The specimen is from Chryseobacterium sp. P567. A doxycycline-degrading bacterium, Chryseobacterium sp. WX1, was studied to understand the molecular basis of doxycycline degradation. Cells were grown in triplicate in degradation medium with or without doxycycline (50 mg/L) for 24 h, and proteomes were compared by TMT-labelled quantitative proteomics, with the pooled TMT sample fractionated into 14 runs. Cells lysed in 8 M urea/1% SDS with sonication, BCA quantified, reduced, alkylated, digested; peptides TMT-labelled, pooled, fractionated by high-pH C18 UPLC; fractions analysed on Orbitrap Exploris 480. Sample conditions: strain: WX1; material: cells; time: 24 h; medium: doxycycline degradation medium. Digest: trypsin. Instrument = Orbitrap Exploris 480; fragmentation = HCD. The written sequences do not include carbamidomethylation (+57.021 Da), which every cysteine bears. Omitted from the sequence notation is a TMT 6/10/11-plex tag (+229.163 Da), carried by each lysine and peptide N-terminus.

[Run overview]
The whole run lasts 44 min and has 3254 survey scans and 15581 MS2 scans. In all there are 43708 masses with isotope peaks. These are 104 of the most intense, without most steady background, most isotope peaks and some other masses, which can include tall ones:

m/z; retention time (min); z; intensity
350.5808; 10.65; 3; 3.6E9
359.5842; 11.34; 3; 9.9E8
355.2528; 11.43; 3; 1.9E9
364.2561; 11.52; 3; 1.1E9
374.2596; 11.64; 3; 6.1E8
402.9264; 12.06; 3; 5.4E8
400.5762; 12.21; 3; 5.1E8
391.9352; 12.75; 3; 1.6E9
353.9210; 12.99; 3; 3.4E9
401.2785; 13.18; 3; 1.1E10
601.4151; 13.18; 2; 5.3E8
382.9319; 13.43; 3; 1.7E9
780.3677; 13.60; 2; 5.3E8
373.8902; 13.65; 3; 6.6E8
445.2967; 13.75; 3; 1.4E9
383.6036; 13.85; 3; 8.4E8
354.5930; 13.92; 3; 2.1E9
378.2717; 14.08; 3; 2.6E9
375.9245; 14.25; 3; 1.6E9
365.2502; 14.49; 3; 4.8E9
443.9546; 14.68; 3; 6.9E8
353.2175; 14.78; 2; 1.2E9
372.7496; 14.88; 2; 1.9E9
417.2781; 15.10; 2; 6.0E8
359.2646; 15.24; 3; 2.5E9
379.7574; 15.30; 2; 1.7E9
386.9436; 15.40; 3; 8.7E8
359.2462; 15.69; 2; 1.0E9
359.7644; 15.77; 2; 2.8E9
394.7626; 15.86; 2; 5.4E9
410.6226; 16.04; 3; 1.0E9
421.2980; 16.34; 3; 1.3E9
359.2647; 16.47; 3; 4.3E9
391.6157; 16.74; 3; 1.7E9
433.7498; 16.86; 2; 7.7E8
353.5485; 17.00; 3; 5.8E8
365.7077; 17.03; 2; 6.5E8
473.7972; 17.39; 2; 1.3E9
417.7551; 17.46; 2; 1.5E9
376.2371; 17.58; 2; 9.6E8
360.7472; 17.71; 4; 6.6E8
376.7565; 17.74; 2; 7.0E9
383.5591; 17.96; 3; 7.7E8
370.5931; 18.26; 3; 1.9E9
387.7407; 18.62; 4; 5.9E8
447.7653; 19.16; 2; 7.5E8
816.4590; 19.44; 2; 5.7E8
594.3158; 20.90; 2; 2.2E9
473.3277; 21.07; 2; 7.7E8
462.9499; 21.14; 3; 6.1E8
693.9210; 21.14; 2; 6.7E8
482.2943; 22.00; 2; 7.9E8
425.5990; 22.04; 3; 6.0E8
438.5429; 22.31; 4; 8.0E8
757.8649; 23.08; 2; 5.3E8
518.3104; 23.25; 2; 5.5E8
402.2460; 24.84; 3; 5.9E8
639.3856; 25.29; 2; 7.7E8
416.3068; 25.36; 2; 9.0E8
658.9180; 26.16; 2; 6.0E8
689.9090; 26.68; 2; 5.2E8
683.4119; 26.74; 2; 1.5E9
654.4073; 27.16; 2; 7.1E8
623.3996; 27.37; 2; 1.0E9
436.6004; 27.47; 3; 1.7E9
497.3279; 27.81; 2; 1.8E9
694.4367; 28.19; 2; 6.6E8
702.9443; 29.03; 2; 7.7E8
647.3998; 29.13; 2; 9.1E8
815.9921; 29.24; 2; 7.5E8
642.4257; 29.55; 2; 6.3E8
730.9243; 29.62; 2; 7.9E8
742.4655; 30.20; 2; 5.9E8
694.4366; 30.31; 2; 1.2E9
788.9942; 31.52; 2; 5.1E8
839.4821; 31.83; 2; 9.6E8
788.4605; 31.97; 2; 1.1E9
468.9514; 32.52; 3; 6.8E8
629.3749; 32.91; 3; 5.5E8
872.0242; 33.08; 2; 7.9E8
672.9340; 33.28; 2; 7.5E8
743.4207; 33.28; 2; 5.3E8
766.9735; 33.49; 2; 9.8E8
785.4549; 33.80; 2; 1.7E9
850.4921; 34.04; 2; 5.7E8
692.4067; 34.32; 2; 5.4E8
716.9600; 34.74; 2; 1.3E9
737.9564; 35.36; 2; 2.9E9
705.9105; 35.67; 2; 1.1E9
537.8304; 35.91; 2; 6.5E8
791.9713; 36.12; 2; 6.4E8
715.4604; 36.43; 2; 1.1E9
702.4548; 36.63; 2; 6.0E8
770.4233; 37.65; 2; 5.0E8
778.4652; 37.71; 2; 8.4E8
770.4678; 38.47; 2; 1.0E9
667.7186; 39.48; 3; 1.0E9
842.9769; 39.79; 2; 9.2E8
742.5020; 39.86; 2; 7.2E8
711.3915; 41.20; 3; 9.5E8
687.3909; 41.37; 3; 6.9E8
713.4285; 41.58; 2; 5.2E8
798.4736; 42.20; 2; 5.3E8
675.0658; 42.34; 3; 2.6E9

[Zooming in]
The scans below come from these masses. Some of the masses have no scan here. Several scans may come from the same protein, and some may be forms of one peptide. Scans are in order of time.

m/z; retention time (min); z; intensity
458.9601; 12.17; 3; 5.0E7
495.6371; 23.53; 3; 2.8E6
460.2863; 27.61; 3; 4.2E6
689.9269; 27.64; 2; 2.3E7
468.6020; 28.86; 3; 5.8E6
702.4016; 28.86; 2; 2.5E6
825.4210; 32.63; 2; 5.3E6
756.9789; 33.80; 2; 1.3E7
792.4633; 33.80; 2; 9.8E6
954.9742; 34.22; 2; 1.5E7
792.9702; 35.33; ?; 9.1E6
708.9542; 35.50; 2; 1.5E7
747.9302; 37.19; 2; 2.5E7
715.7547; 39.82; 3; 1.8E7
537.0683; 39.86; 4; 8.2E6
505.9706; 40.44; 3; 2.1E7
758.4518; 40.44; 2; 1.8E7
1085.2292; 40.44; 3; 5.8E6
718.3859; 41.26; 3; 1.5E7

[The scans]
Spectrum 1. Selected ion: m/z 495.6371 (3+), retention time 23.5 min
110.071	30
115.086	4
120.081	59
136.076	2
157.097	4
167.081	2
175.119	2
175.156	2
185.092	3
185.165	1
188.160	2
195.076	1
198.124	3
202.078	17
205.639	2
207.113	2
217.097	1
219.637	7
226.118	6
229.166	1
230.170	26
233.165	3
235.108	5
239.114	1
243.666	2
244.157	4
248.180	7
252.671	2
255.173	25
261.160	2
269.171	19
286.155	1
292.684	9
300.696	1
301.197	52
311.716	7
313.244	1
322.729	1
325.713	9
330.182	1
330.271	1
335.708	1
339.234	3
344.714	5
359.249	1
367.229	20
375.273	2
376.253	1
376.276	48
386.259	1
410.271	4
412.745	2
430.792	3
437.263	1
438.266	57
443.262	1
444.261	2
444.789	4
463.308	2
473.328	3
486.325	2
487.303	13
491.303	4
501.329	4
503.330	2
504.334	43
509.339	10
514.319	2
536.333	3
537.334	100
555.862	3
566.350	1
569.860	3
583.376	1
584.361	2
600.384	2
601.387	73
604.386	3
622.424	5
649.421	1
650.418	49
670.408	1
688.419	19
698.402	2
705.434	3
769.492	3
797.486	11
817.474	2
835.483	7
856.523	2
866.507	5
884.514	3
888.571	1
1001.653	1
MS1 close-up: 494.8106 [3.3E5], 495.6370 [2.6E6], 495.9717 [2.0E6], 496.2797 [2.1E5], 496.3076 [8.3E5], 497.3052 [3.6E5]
Peptide call: HAVIFSPQK, confident, 99%
From: Acyl-CoA--6-aminopenicillanic acid acyl-transferase (EU348_12925, A0A411DU38, Chryseobacterium indologenes)
What each peak is:
- 537.334: b3
- 601.387: y3
- 120.081: immonium F
- 438.266: b2
- 301.197: y3^2
- 650.418: b4
- 376.276: y1
- 504.334: y2
- 110.071: immonium H
- 230.170: cleaved tag
- 367.229: b1
- 688.419: y4
- 269.171: b3^2
- 487.303: y2-NH3
- 797.486: b5
- 509.339: a3
- 292.684: y3-NH3^2
- 325.713: b4^2
- 219.637: b2^2
- 835.483: y5
- 226.118: int PQ
- 235.108: int FS
- 622.424: a4
- 866.507: b6-H2O
- 344.714: y4^2
- 157.097: int SP-CO
- 244.157: y2-NH3^2
- 410.271: a2
- 769.492: a5
- 884.514: b6
- 339.234: a1
- 233.165: int IF-CO
- 198.124: int PQ-CO
- 185.092: int SP
- 207.113: int FS-CO
- 167.081: int SP-H2O
- 486.325: y2-H2O
- 856.523: a6
- 252.671: y2^2
- 817.474: y5-H2O
- 261.160: int IF
- 584.361: y3-NH3
- 217.097: int FS-H2O
- 670.408: y4-H2O
- 335.708: y4-H2O^2
- 359.249: y1-NH3
- 583.376: y3-H2O

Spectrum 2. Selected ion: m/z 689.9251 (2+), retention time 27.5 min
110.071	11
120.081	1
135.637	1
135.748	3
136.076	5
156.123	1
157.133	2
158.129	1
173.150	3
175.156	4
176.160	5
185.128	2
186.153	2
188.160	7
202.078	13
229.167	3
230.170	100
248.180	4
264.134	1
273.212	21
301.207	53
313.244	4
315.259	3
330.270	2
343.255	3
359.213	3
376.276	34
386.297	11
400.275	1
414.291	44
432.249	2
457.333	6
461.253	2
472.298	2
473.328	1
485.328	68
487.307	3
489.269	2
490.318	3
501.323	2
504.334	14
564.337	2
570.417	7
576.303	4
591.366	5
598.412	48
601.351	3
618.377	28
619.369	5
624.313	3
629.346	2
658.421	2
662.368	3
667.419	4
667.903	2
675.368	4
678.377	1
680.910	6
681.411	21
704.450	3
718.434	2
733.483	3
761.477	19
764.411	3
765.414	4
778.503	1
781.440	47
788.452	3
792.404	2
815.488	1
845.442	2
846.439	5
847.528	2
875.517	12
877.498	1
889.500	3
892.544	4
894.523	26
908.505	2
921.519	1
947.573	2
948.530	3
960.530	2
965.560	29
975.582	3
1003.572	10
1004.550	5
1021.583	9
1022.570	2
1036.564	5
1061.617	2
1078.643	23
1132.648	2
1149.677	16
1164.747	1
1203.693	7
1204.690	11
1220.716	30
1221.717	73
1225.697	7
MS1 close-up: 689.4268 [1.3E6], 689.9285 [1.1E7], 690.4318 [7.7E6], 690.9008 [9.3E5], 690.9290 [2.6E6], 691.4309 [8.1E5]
Peptide call: ALAIYNQK, confident, 99%
From: Glycogen synthase (glgA, A0A411DKZ4, Chryseobacterium indologenes)
What each peak is:
- 230.170: cleaved tag
- 485.328: b3
- 301.207: b1
- 598.412: b4
- 781.440: y4
- 414.291: b2
- 376.276: y1
- 965.560: y6
- 618.377: y3
- 894.523: y5
- 1078.643: y7
- 273.212: a1
- 681.411: precursor-NH3^2
- 761.477: b5
- 504.334: y2
- 875.517: b6
- 386.297: a2
- 1003.572: b7
- 570.417: a4
- 457.333: a3
- 136.076: immonium Y
- 975.582: a7
- 601.351: y3-NH3
- 764.411: y4-NH3
- 487.307: y2-NH3
- 948.530: y6-NH3
- 733.483: a5
- 847.528: a6
- 1061.617: y7-NH3
- 185.128: int LA
- 157.133: int LA-CO
- 877.498: y5-NH3

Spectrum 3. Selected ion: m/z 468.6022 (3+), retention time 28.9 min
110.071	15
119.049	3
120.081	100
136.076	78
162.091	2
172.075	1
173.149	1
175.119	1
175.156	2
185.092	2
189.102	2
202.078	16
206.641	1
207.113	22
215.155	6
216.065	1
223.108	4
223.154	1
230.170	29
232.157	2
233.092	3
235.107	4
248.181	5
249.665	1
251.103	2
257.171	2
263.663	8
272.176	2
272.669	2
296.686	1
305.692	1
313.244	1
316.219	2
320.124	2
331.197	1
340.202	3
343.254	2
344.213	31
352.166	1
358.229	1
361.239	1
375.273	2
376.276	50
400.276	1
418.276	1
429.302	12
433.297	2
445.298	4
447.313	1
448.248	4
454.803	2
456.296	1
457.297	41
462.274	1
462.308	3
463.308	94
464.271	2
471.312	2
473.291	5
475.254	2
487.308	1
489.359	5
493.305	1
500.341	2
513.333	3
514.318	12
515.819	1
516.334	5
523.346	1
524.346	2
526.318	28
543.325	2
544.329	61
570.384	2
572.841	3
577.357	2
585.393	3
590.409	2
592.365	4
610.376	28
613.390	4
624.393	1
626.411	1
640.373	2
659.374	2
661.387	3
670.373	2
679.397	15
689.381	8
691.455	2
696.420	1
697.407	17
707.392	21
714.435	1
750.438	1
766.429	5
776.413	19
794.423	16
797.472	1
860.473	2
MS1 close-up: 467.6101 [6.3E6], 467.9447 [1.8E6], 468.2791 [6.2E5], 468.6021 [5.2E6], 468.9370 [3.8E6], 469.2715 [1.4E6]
Peptide call: NISYSFSK, confident, 99%
From: Shikimate dehydrogenase (EU348_14250, A0A411DPQ1, Chryseobacterium indologenes)
What each peak is:
- 120.081: immonium F
- 463.308: y2
- 136.076: immonium Y
- 544.329: b3
- 376.276: y1
- 457.297: b2
- 344.213: b1
- 230.170: cleaved tag
- 610.376: y3
- 526.318: b3-H2O
- 207.113: int SF-CO
- 707.392: b4
- 776.413: b5-H2O
- 697.407: y4
- 794.423: b5
- 679.397: y4-H2O
- 429.302: a2
- 689.381: b4-H2O
- 766.429: a5
- 516.334: a3
- 223.108: int SY-CO
- 592.365: y3-H2O
- 445.298: y2-H2O
- 235.107: int SF
- 233.092: int SY-H2O
- 340.202: y4-H2O^2
- 251.103: int SY
- 860.473: y5
- 316.219: a1
- 232.157: y2^2
- 296.686: y3-H2O^2
- 305.692: y3^2
- 223.154: y2-H2O^2

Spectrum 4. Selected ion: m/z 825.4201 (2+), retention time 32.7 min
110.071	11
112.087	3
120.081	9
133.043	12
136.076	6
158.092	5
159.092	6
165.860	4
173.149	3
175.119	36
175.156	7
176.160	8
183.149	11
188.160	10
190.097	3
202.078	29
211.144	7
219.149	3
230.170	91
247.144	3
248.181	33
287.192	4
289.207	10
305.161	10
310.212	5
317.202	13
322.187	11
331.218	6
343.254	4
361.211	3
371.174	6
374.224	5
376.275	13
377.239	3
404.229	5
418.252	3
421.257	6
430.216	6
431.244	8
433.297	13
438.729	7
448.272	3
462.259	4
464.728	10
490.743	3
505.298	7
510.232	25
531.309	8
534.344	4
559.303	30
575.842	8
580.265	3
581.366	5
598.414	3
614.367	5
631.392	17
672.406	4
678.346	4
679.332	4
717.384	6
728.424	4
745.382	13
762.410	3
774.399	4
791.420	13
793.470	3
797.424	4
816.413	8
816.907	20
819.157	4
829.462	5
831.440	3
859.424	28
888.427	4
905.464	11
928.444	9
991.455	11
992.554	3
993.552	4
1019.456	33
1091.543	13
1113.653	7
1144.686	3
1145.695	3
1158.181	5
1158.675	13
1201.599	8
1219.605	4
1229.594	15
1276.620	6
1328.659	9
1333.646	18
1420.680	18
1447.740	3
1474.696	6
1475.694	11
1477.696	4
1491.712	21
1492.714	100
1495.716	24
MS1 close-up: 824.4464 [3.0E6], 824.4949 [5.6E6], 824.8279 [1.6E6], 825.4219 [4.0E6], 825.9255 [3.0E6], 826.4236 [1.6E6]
Peptide call: SGGQWNCPIVFR, fairly confident, 90%
From: Pyruvate dehydrogenase complex E1 component subunit beta (EU348_05510, A0A411DJY8, Chryseobacterium indologenes)
What each peak is:
- 230.170: cleaved tag
- 175.119: y1
- 1019.456: b7
- 559.303: b4
- 859.424: b6
- 816.907: precursor-NH3^2
- 1333.646: y11
- 631.392: y5
- 1229.594: b9
- 317.202: b1
- 1091.543: y8
- 791.420: y6
- 745.382: b5
- 133.043: immonium C(cam)
- 322.187: y2
- 991.455: a7
- 905.464: y7
- 305.161: y2-NH3
- 289.207: a1
- 1328.659: b10
- 120.081: immonium F
- 1201.599: a9
- 431.244: b3
- 816.413: precursor-H2O^2
- 531.309: a4
- 1276.620: y10
- 717.384: a5
- 421.257: y3
- 371.174: int CPI
- 159.092: immonium W
- 404.229: y3-NH3
- 374.224: b2
- 614.367: y5-NH3
- 158.092: y1-NH3
- 310.212: int PIV
- 534.344: y4
- 1219.605: y9
- 774.399: y6-NH3
- 112.087: immonium R-NH3

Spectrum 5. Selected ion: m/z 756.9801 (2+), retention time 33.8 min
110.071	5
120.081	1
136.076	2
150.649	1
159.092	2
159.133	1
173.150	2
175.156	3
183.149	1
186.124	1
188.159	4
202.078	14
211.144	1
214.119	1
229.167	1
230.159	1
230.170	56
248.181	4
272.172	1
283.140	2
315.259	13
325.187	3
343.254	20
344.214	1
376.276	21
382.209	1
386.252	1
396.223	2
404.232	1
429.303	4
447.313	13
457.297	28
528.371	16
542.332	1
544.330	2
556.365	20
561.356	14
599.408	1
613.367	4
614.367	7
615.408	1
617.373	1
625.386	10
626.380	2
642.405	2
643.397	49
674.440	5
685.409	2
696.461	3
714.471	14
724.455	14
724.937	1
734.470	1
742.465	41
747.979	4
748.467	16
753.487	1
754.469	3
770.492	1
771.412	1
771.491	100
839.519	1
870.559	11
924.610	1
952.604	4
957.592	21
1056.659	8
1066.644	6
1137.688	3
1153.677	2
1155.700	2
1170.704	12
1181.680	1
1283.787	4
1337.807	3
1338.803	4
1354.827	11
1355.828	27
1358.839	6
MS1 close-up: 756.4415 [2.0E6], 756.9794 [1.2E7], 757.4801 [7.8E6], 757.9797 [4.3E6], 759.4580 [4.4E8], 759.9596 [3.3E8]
Peptide call: LNVSVPLNAK, confident, 99%
From: DUF2490 domain-containing protein (EG352_02195, A0AAD0YT87, Chryseobacterium indologenes)
What each peak is:
- 771.491: y5
- 230.170: cleaved tag
- 643.397: b4
- 742.465: b5
- 457.297: b2
- 376.276: y1
- 957.592: y7
- 556.365: b3
- 343.254: b1
- 528.371: a3
- 748.467: precursor-NH3^2
- 724.455: b5-H2O
- 714.471: a5
- 561.356: y3
- 315.259: a1
- 447.313: y2
- 1170.704: y9
- 870.559: y6
- 625.386: b4-H2O
- 1056.659: y8
- 1066.644: b8
- 674.440: y4
- 952.604: b7
- 747.979: precursor-H2O^2
- 429.303: a2
- 754.469: y5-NH3
- 1137.688: b9
- 325.187: int PLN
- 1153.677: y9-NH3
- 396.223: int PLNA
- 544.330: y3-NH3
- 214.119: int NV
- 211.144: int PL
- 183.149: int PL-CO
- 186.124: int NV-CO
- 839.519: b6
- 924.610: a7
- 386.252: y5^2

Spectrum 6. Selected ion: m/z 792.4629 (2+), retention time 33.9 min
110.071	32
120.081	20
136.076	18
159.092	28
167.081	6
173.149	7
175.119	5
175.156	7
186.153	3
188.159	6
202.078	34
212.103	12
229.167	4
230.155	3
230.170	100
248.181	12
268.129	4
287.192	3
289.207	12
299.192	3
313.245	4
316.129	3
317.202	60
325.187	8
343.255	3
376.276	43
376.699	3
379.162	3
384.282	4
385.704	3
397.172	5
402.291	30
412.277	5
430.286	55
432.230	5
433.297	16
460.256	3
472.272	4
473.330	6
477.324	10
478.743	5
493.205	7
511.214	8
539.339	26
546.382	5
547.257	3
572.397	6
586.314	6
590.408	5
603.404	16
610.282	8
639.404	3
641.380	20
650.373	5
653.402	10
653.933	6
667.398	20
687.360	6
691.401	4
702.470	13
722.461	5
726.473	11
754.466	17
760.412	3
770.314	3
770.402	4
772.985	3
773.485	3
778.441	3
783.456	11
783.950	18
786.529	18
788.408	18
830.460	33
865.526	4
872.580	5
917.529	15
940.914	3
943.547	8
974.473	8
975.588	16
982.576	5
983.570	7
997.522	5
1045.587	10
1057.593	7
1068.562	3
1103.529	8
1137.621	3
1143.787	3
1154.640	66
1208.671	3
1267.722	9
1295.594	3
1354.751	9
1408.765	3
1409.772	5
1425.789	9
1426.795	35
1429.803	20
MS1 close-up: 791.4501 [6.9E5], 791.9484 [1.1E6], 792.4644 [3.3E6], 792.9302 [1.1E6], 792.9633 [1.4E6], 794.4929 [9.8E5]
Peptide call: SLPNIYQYK, confident, 99%
From: NUDIX domain-containing protein (EG352_13560, A0AAD1DVS2, Chryseobacterium indologenes)
What each peak is:
- 230.170: cleaved tag
- 1154.640: y7
- 317.202: b1
- 430.286: b2
- 376.276: y1
- 830.460: y4
- 402.291: a2
- 539.339: y2
- 641.380: b4
- 667.398: y3
- 783.950: precursor-NH3^2
- 136.076: immonium Y
- 754.466: b5
- 917.529: b6
- 212.103: int PN
- 289.207: a1
- 726.473: a5
- 783.456: precursor-H2O^2
- 1045.587: b7
- 1267.722: y8
- 943.547: y5
- 325.187: int LPN
- 1057.593: y6
- 650.373: y3-NH3
- 412.277: b2-H2O
- 472.272: y5^2
- 1137.621: y7-NH3

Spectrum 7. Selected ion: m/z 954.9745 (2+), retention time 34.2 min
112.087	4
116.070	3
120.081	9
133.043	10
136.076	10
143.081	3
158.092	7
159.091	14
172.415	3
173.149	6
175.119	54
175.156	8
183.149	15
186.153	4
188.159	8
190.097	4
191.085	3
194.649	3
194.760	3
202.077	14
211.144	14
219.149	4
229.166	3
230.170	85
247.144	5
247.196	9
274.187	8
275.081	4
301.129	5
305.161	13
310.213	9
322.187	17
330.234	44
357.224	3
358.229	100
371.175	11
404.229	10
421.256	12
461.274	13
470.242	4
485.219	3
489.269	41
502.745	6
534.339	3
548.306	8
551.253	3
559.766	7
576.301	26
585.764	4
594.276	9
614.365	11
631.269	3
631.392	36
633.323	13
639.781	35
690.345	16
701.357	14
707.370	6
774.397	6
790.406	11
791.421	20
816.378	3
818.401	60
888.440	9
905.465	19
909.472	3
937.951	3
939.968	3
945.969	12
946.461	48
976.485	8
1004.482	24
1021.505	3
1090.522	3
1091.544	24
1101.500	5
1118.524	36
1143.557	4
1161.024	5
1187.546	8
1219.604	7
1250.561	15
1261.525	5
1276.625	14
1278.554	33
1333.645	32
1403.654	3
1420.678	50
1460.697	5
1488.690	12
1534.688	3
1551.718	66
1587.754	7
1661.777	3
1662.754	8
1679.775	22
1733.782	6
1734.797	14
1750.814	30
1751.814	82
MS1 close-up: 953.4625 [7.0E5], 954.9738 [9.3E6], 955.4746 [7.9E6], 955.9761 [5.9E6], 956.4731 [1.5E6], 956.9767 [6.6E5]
Compared with scan 4, the neutral mass is about 259.11 Da heavier. Recurring here: scan 4's y4, y5, y6, y7, y8, y9, y10 and y11. Moved by the same mass: that scan's b1 to 576.301 (b3 here), b2 to 633.323 (b4 here), b3 to 690.345 (b5 here), b4 to 818.401 (b6 here), b5 to 1004.482 (b7 here).
Peptide call: QMSGGQWNCPIVFR, confident, 99%
From: Pyruvate dehydrogenase complex E1 component subunit beta (EU348_05510, A0A411DJY8, Chryseobacterium indologenes)
What each peak is:
- 358.229: b1
- 230.170: cleaved tag
- 1551.718: y13
- 818.401: b6
- 175.119: y1
- 1420.678: y12
- 946.461: precursor-NH3^2
- 330.234: a1
- 489.269: b2
- 1118.524: b8
- 631.392: y5
- 1278.554: b9
- 1333.645: y11
- 576.301: b3
- 1004.482: b7
- 1091.544: y8
- 791.421: y6
- 905.465: y7
- 322.187: y2
- 690.345: b5
- 183.149: int PI-CO
- 1250.561: a9
- 159.091: immonium W
- 211.144: int PI
- 1276.625: y10
- 461.274: a2
- 305.161: y2-NH3
- 633.323: b4
- 421.256: y3
- 1488.690: b11
- 945.969: precursor-H2O^2
- 790.406: a6
- 614.365: y5-NH3
- 371.175: int CPI
- 133.043: immonium C(cam)
- 404.229: y3-NH3
- 310.213: int PIV
- 888.440: y7-NH3
- 120.081: immonium F
- 548.306: a3
- 976.485: a7
- 1219.604: y9
- 1587.754: b12
- 158.092: y1-NH3
- 774.397: y6-NH3
- 1460.697: a11
- 301.129: int WN
- 247.144: int VF
- 1261.525: b9-NH3
- 1101.500: b8-NH3
- 275.081: int NC
- 219.149: int VF-CO
- 112.087: immonium R-NH3
- 470.242: int CPIV
- 1403.654: y12-NH3
- 1534.688: y13-NH3
- 1090.522: a8
- 485.219: int NCPI
- 534.339: y4

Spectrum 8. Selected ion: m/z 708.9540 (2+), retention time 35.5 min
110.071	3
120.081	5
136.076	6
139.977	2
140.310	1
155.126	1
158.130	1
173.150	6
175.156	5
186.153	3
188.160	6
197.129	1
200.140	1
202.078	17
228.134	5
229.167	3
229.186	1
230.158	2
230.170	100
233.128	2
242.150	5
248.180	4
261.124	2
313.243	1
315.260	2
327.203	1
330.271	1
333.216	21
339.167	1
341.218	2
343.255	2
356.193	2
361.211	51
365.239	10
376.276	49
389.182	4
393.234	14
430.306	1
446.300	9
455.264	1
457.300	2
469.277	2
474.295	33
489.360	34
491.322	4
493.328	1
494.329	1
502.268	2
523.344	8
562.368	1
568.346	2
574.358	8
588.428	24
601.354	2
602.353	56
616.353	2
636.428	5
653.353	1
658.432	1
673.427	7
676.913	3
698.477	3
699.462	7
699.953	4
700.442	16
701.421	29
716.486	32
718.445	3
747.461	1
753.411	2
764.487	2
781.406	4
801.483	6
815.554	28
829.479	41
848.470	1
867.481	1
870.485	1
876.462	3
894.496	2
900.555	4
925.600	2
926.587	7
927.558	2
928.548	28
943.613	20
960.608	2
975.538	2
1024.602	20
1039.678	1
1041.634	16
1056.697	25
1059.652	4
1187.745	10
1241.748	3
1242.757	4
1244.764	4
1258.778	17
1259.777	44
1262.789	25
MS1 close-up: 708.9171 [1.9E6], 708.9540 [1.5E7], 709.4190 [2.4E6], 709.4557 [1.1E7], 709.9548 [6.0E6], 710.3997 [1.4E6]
Peptide call: MLQVQVLK, confident, 99%
From: Glycogen synthase (glgA, A0A411DKZ4, Chryseobacterium indologenes)
What each peak is:
- 230.170: cleaved tag
- 602.353: b3
- 361.211: b1
- 376.276: y1
- 829.479: b5
- 489.360: y2
- 474.295: b2
- 716.486: y4
- 701.421: b4
- 815.554: y5
- 928.548: b6
- 1056.697: y7
- 588.428: y3
- 333.216: a1
- 1024.602: b7-NH3
- 943.613: y6
- 1041.634: b7
- 700.442: precursor-NH3^2
- 446.300: a2
- 574.358: a3
- 699.462: y4-NH3
- 673.427: a4
- 926.587: y6-NH3
- 801.483: a5
- 242.150: int LQ
- 228.134: int QV
- 900.555: a6
- 699.953: precursor-H2O^2
- 698.477: y4-H2O
- 469.277: int LQVQ
- 341.218: int LQV
- 356.193: int QVQ
- 327.203: int VQV
- 455.264: int QVQV
- 200.140: int QV-CO
- 1039.678: y7-NH3

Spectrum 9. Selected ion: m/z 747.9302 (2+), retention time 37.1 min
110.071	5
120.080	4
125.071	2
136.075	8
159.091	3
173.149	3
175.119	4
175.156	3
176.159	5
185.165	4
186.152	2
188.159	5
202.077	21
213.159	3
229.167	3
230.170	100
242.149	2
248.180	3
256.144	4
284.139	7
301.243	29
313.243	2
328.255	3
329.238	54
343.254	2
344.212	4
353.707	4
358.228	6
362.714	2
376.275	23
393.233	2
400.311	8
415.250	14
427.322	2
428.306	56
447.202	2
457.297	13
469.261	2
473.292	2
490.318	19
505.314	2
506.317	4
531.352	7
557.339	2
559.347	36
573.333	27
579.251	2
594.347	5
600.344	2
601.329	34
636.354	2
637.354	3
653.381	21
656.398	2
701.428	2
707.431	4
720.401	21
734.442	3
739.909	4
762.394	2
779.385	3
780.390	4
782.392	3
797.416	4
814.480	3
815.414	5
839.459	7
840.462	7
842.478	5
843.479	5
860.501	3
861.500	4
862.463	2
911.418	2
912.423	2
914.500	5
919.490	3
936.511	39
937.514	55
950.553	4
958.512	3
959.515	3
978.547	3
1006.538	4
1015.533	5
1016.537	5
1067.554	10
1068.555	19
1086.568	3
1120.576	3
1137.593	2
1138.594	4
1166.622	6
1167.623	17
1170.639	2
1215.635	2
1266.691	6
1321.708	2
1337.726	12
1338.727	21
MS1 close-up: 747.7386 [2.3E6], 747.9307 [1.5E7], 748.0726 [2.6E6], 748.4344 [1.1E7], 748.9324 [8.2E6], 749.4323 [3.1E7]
Peptide call: VVMPWYNK, confident, 99%
From: Glycogen synthase (glgA, A0A411DKZ4, Chryseobacterium indologenes)
What each peak is:
- 230.170: cleaved tag
- 428.306: b2
- 329.238: b1
- 936.511: y5
- 559.347: b3
- 301.243: a1
- 376.275: y1
- 653.381: y3
- 490.318: y2
- 1067.554: y6
- 400.311: a2
- 136.075: immonium Y
- 531.352: a3
- 840.462: y4 M+1
- 839.459: y4
- 1166.622: y7
- 843.479: b5 M+1
- 842.478: b5
- 814.480: a5
- 159.091: immonium W
- 919.490: y5-NH3
- 447.202: int PWY
- 636.354: y3-NH3
- 473.292: y2-NH3
- 656.398: b4

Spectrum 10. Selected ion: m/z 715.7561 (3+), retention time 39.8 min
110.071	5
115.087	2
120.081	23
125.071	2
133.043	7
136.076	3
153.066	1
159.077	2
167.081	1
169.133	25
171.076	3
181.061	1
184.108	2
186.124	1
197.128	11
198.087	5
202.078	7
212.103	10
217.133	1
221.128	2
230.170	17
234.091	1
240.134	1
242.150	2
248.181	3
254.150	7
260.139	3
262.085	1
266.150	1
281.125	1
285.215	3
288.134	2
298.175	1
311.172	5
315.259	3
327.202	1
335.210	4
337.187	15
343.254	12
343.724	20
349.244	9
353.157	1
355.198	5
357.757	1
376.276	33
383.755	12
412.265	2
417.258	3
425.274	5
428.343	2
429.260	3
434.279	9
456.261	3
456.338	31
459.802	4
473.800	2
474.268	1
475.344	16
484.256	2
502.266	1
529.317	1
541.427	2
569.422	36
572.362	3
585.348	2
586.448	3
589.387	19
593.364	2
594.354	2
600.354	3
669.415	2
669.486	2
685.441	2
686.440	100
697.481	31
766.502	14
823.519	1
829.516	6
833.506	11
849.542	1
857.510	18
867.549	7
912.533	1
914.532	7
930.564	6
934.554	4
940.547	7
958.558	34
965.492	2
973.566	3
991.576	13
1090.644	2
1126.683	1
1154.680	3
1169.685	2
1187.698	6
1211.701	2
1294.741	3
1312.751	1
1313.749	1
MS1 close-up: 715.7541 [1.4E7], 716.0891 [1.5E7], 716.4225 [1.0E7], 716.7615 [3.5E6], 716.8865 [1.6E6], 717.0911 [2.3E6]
Peptide call: IIIQCTPVGTFPNVK, confident, 99%
From: Shikimate dehydrogenase (EU348_14250, A0A411DPQ1, Chryseobacterium indologenes)
What each peak is:
- 686.440: y4
- 569.422: b3
- 958.558: b6
- 376.276: y1
- 697.481: b4
- 456.338: b2
- 169.133: int PV-CO
- 120.081: immonium F
- 343.724: y4^2
- 589.387: y3
- 857.510: b5
- 230.170: cleaved tag
- 475.344: y2
- 991.576: y7
- 343.254: b1
- 833.506: y5
- 197.128: int PV
- 212.103: int PN
- 940.547: b6-H2O
- 133.043: immonium C(cam)
- 254.150: int PVG
- 930.564: a6
- 1187.698: y9
- 829.516: a5
- 311.172: int PNV
- 355.198: int TPVG
- 335.210: y4-NH3^2
- 934.554: y6
- 973.566: y7-H2O
- 1154.680: b8
- 315.259: a1
- 572.362: y3-NH3
- 417.258: y5^2
- 1294.741: b10-H2O
- 541.427: a3
- 669.486: a4
- 669.415: y4-NH3
- 428.343: a2
- 1169.685: y9-H2O
- 184.108: int PN-CO
- 242.150: int IQ
- 1090.644: y8
- 1211.701: b9
- 594.354: y9^2
- 585.348: y9-H2O^2
- 159.077: int GT
- 1126.683: a8
- 502.266: int PVGTF
- 1313.749: b10 M+1
- 262.085: int CT
- 234.091: int CT-CO
- 1312.751: b10
- 298.175: int TPV

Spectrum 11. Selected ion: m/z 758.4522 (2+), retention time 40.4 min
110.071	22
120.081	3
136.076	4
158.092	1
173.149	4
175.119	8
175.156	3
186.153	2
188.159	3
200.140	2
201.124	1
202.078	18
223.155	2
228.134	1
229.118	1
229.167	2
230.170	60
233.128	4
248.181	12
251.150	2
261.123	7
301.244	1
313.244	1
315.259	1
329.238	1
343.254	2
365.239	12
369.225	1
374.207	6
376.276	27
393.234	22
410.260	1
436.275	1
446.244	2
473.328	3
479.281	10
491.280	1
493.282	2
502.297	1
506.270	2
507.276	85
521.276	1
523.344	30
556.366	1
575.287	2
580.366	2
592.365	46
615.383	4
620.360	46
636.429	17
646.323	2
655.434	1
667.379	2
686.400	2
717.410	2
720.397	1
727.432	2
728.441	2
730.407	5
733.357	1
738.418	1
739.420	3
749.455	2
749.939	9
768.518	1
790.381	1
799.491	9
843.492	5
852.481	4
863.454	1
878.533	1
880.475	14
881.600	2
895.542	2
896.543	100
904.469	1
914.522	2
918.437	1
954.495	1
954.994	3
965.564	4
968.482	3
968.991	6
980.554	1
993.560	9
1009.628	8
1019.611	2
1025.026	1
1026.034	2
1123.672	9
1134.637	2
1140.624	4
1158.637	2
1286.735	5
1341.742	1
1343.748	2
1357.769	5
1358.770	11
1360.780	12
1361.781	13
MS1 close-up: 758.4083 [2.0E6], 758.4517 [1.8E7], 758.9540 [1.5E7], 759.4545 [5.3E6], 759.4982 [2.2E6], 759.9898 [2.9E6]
Peptide call: YNIPYIFK, confident, 99%
From: 3-deoxy-8-phosphooctulonate synthase (EG352_03935, A0AAD0YUP7, Chryseobacterium indologenes)
What each peak is:
- 896.543: y5
- 507.276: b2
- 230.170: cleaved tag
- 592.365: a3
- 620.360: b3
- 523.344: y2
- 376.276: y1
- 393.234: b1
- 636.429: y3
- 880.475: b5
- 365.239: a1
- 479.281: a2
- 749.939: precursor-NH3^2
- 993.560: b6
- 799.491: y4
- 1123.672: y7
- 1009.628: y6
- 261.123: int PY
- 374.207: int IPY
- 852.481: a5
- 965.564: a6
- 1140.624: b7
- 233.128: int PY-CO
- 136.076: immonium Y
- 120.081: immonium F
- 717.410: b4
- 200.140: int NI-CO
- 228.134: int NI
- 521.276: int PYIF
- 863.454: b5-NH3

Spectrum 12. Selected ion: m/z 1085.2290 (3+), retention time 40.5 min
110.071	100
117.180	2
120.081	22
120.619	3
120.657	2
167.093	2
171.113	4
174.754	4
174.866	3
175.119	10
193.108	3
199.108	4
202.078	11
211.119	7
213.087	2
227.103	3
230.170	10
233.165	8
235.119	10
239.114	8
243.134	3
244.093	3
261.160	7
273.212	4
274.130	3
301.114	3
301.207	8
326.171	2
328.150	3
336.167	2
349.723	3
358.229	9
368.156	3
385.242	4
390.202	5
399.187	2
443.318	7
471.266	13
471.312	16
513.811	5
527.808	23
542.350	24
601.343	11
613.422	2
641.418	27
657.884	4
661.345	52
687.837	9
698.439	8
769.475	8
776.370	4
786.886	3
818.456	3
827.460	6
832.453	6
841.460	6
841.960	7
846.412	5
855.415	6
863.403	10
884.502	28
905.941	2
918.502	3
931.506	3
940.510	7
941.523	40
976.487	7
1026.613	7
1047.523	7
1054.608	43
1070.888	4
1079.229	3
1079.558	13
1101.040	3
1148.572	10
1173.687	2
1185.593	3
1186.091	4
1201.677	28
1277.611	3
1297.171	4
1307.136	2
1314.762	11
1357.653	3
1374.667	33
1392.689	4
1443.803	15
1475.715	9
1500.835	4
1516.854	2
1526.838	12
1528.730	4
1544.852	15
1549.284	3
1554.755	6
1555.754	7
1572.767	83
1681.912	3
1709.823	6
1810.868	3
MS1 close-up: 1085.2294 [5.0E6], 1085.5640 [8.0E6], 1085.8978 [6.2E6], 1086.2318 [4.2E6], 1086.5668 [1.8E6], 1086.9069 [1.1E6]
Peptide call: AGIAVGADGLFIETHPTPETALSDGANMLR, tentative, 50%; alternatively AGIAVGADGIFIETHPTPETALSDGANMLR, tentative, 50%
The sequence fits with Ile and with Leu.
From: 3-deoxy-8-phosphooctulonate synthase (EG352_03935, A0AAD0YUP7, Chryseobacterium indologenes)
What each peak is for the first candidate:
- 110.071: immonium H
- 1572.767: y15
- 661.345: y6
- 1054.608: b10
- 941.523: b9
- 1374.667: y13
- 884.502: b8
- 1201.677: b11
- 641.418: b5
- 542.350: b4
- 120.081: immonium F
- 471.312: b3
- 1443.803: b13
- 1544.852: b14
- 1079.558: precursor-NH3^3
- 1526.838: b14-H2O
- 1314.762: b12
- 230.170: cleaved tag
- 175.119: y1
- 1148.572: y11
- 863.403: y8
- 235.119: int HP
- 687.837: y13^2
- 358.229: b2
- 1475.715: y14
- 769.475: b7
- 698.439: b6
- 233.165: int LF-CO
- 239.114: int TH
- 301.207: b1
- 443.318: a3
- 1555.754: y15-NH3
- 211.119: int TH-CO
- 940.510: b17^2
- 841.960: b15^2 M+1
- 976.487: y9
- 1026.613: a10
- 261.160: int LF
- 1047.523: y10
- 1554.755: y15-H2O
- 1709.823: y16
- 841.460: b15^2
- 832.453: b15-H2O^2
- 855.415: y16^2
- 846.412: y16-H2O^2
- 390.202: int FIE
- 171.113: int GI
- 1186.091: y22^2 M+1
- 199.108: int PT
- 776.370: y7
- 273.212: a1
- 1297.171: b24^2
- 1079.229: precursor-H2O^3
- 931.506: b17-H2O^2
- 243.134: int IE
- 227.103: int PE
- 301.114: int GADG
- 1810.868: y17
- 328.150: int TPE
- 368.156: int ETH
- 1277.611: y12
- 244.093: int GAD
- 1681.912: b15
- 786.886: y15^2
- 1185.593: y22^2
- 399.187: int PETA
- 905.941: y17^2
- 613.422: a5
- 1307.136: y25^2
- 336.167: int THP
- 1173.687: a11
- 1516.854: a14

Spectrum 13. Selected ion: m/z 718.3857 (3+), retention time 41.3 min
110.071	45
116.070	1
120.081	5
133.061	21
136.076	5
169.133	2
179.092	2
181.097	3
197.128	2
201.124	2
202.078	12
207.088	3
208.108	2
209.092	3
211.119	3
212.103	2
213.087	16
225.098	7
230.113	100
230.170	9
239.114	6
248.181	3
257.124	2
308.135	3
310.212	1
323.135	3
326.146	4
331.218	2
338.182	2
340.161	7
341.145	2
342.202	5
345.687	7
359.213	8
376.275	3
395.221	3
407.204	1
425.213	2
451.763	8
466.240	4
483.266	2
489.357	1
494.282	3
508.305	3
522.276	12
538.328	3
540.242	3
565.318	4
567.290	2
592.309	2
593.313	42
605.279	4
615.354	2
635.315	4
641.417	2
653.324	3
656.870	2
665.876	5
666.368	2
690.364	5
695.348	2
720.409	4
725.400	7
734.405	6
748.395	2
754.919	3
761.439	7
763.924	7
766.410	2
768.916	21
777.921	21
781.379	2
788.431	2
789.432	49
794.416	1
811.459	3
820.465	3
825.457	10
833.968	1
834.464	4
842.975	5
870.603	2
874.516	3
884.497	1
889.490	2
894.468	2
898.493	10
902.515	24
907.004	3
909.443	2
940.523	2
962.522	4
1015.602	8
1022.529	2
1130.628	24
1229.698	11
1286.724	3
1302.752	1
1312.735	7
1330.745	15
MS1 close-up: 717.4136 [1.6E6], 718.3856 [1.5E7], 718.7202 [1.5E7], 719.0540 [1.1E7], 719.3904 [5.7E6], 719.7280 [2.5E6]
Peptide call: EYAPVILDVTHSLQQPN, confident, 99%
From: 3-deoxy-8-phosphooctulonate synthase (EG352_03935, A0AAD0YUP7, Chryseobacterium indologenes)
What each peak is:
- 230.113: y2
- 789.432: b5
- 110.071: immonium H
- 593.313: b3
- 1130.628: b8
- 902.515: b6
- 768.916: b12-H2O^2
- 777.921: b12^2
- 133.061: y1
- 213.087: y2-NH3
- 1330.745: b10
- 522.276: b2
- 1229.698: b9
- 898.493: b14^2
- 825.457: b13-H2O^2
- 230.170: cleaved tag
- 359.213: b1
- 1015.602: b7
- 1312.735: b10-H2O
- 761.439: a5
- 340.161: y3-H2O
- 225.098: int HS
- 725.400: b11-H2O^2
- 734.405: b11^2
- 239.114: int TH
- 690.364: b4
- 342.202: int ILD
- 136.076: immonium Y
- 834.464: b13^2
- 962.522: b15^2
- 565.318: a3
- 326.146: int THS
- 466.240: int HSLQ
- 308.135: int THS-H2O
- 494.282: a2
- 207.088: int HS-H2O
- 211.119: int TH-CO
- 212.103: y2-H2O
- 257.124: int QQ
- 341.145: y3-NH3
- 331.218: a1
- 338.182: int VTH
- 889.490: b14-H2O^2
- 197.128: int PV
- 169.133: int PV-CO
- 201.124: int VT
- 425.213: int VTHS
- 1302.752: a10
- 310.212: int PVI

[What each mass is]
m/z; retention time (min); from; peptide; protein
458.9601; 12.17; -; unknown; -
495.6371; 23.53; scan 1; HAVIFSPQK; Acyl-CoA--6-aminopenicillanic acid acyl-transferase (A0A411DU38)
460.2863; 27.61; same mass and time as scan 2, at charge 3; ALAIYNQK; glgA
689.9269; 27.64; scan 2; ALAIYNQK; glgA
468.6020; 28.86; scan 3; NISYSFSK; Shikimate dehydrogenase (A0A411DPQ1)
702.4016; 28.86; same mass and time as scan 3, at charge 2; NISYSFSK; Shikimate dehydrogenase (A0A411DPQ1)
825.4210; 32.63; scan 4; SGGQWNCPIVFR; Pyruvate dehydrogenase complex E1 component subunit beta (A0A411DJY8)
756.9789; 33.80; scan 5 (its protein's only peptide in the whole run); LNVSVPLNAK; DUF2490 domain-containing protein (A0AAD0YT87) (rests on one peptide)
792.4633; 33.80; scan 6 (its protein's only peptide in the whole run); SLPNIYQYK; NUDIX domain-containing protein (A0AAD1DVS2) (rests on one peptide)
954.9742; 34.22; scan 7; QMSGGQWNCPIVFR; Pyruvate dehydrogenase complex E1 component subunit beta (A0A411DJY8)
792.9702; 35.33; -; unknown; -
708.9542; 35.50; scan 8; MLQVQVLK; glgA
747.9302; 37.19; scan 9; VVMPWYNK; glgA
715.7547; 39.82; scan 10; IIIQCTPVGTFPNVK; Shikimate dehydrogenase (A0A411DPQ1)
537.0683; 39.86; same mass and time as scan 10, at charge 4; IIIQCTPVGTFPNVK; Shikimate dehydrogenase (A0A411DPQ1)
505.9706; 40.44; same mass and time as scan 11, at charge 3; YNIPYIFK; 3-deoxy-8-phosphooctulonate synthase (A0AAD0YUP7)
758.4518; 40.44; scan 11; YNIPYIFK; 3-deoxy-8-phosphooctulonate synthase (A0AAD0YUP7)
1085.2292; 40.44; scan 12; AGIAVGADGLFIETHPTPETALSDGANMLR (I or L uncertain); 3-deoxy-8-phosphooctulonate synthase (A0AAD0YUP7)
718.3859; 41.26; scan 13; EYAPVILDVTHSLQQPN; 3-deoxy-8-phosphooctulonate synthase (A0AAD0YUP7)

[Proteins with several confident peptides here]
- Scans 2, 8 and 9: 3 peptides of Glycogen synthase (glgA, A0A411DKZ4, Chryseobacterium indologenes). These scans cover residues 40-47, 69-76 and 431-438 of its 468 residues.
- Scans 3 and 10: 2 peptides of Shikimate dehydrogenase (EU348_14250, A0A411DPQ1, Chryseobacterium indologenes). These scans cover residues 13-20 and 169-183 of its 245 residues.
- Scans 4 and 7: 2 peptides of Pyruvate dehydrogenase complex E1 component subunit beta (EU348_05510, A0A411DJY8, Chryseobacterium indologenes). These scans cover residues 103-116 of its 326 residues.
- Scans 11, 12 and 13: 3 peptides of 3-deoxy-8-phosphooctulonate synthase (EG352_03935, A0AAD0YUP7, Chryseobacterium indologenes). These scans cover residues 45-52, 186-202 and 221-250 of its 269 residues.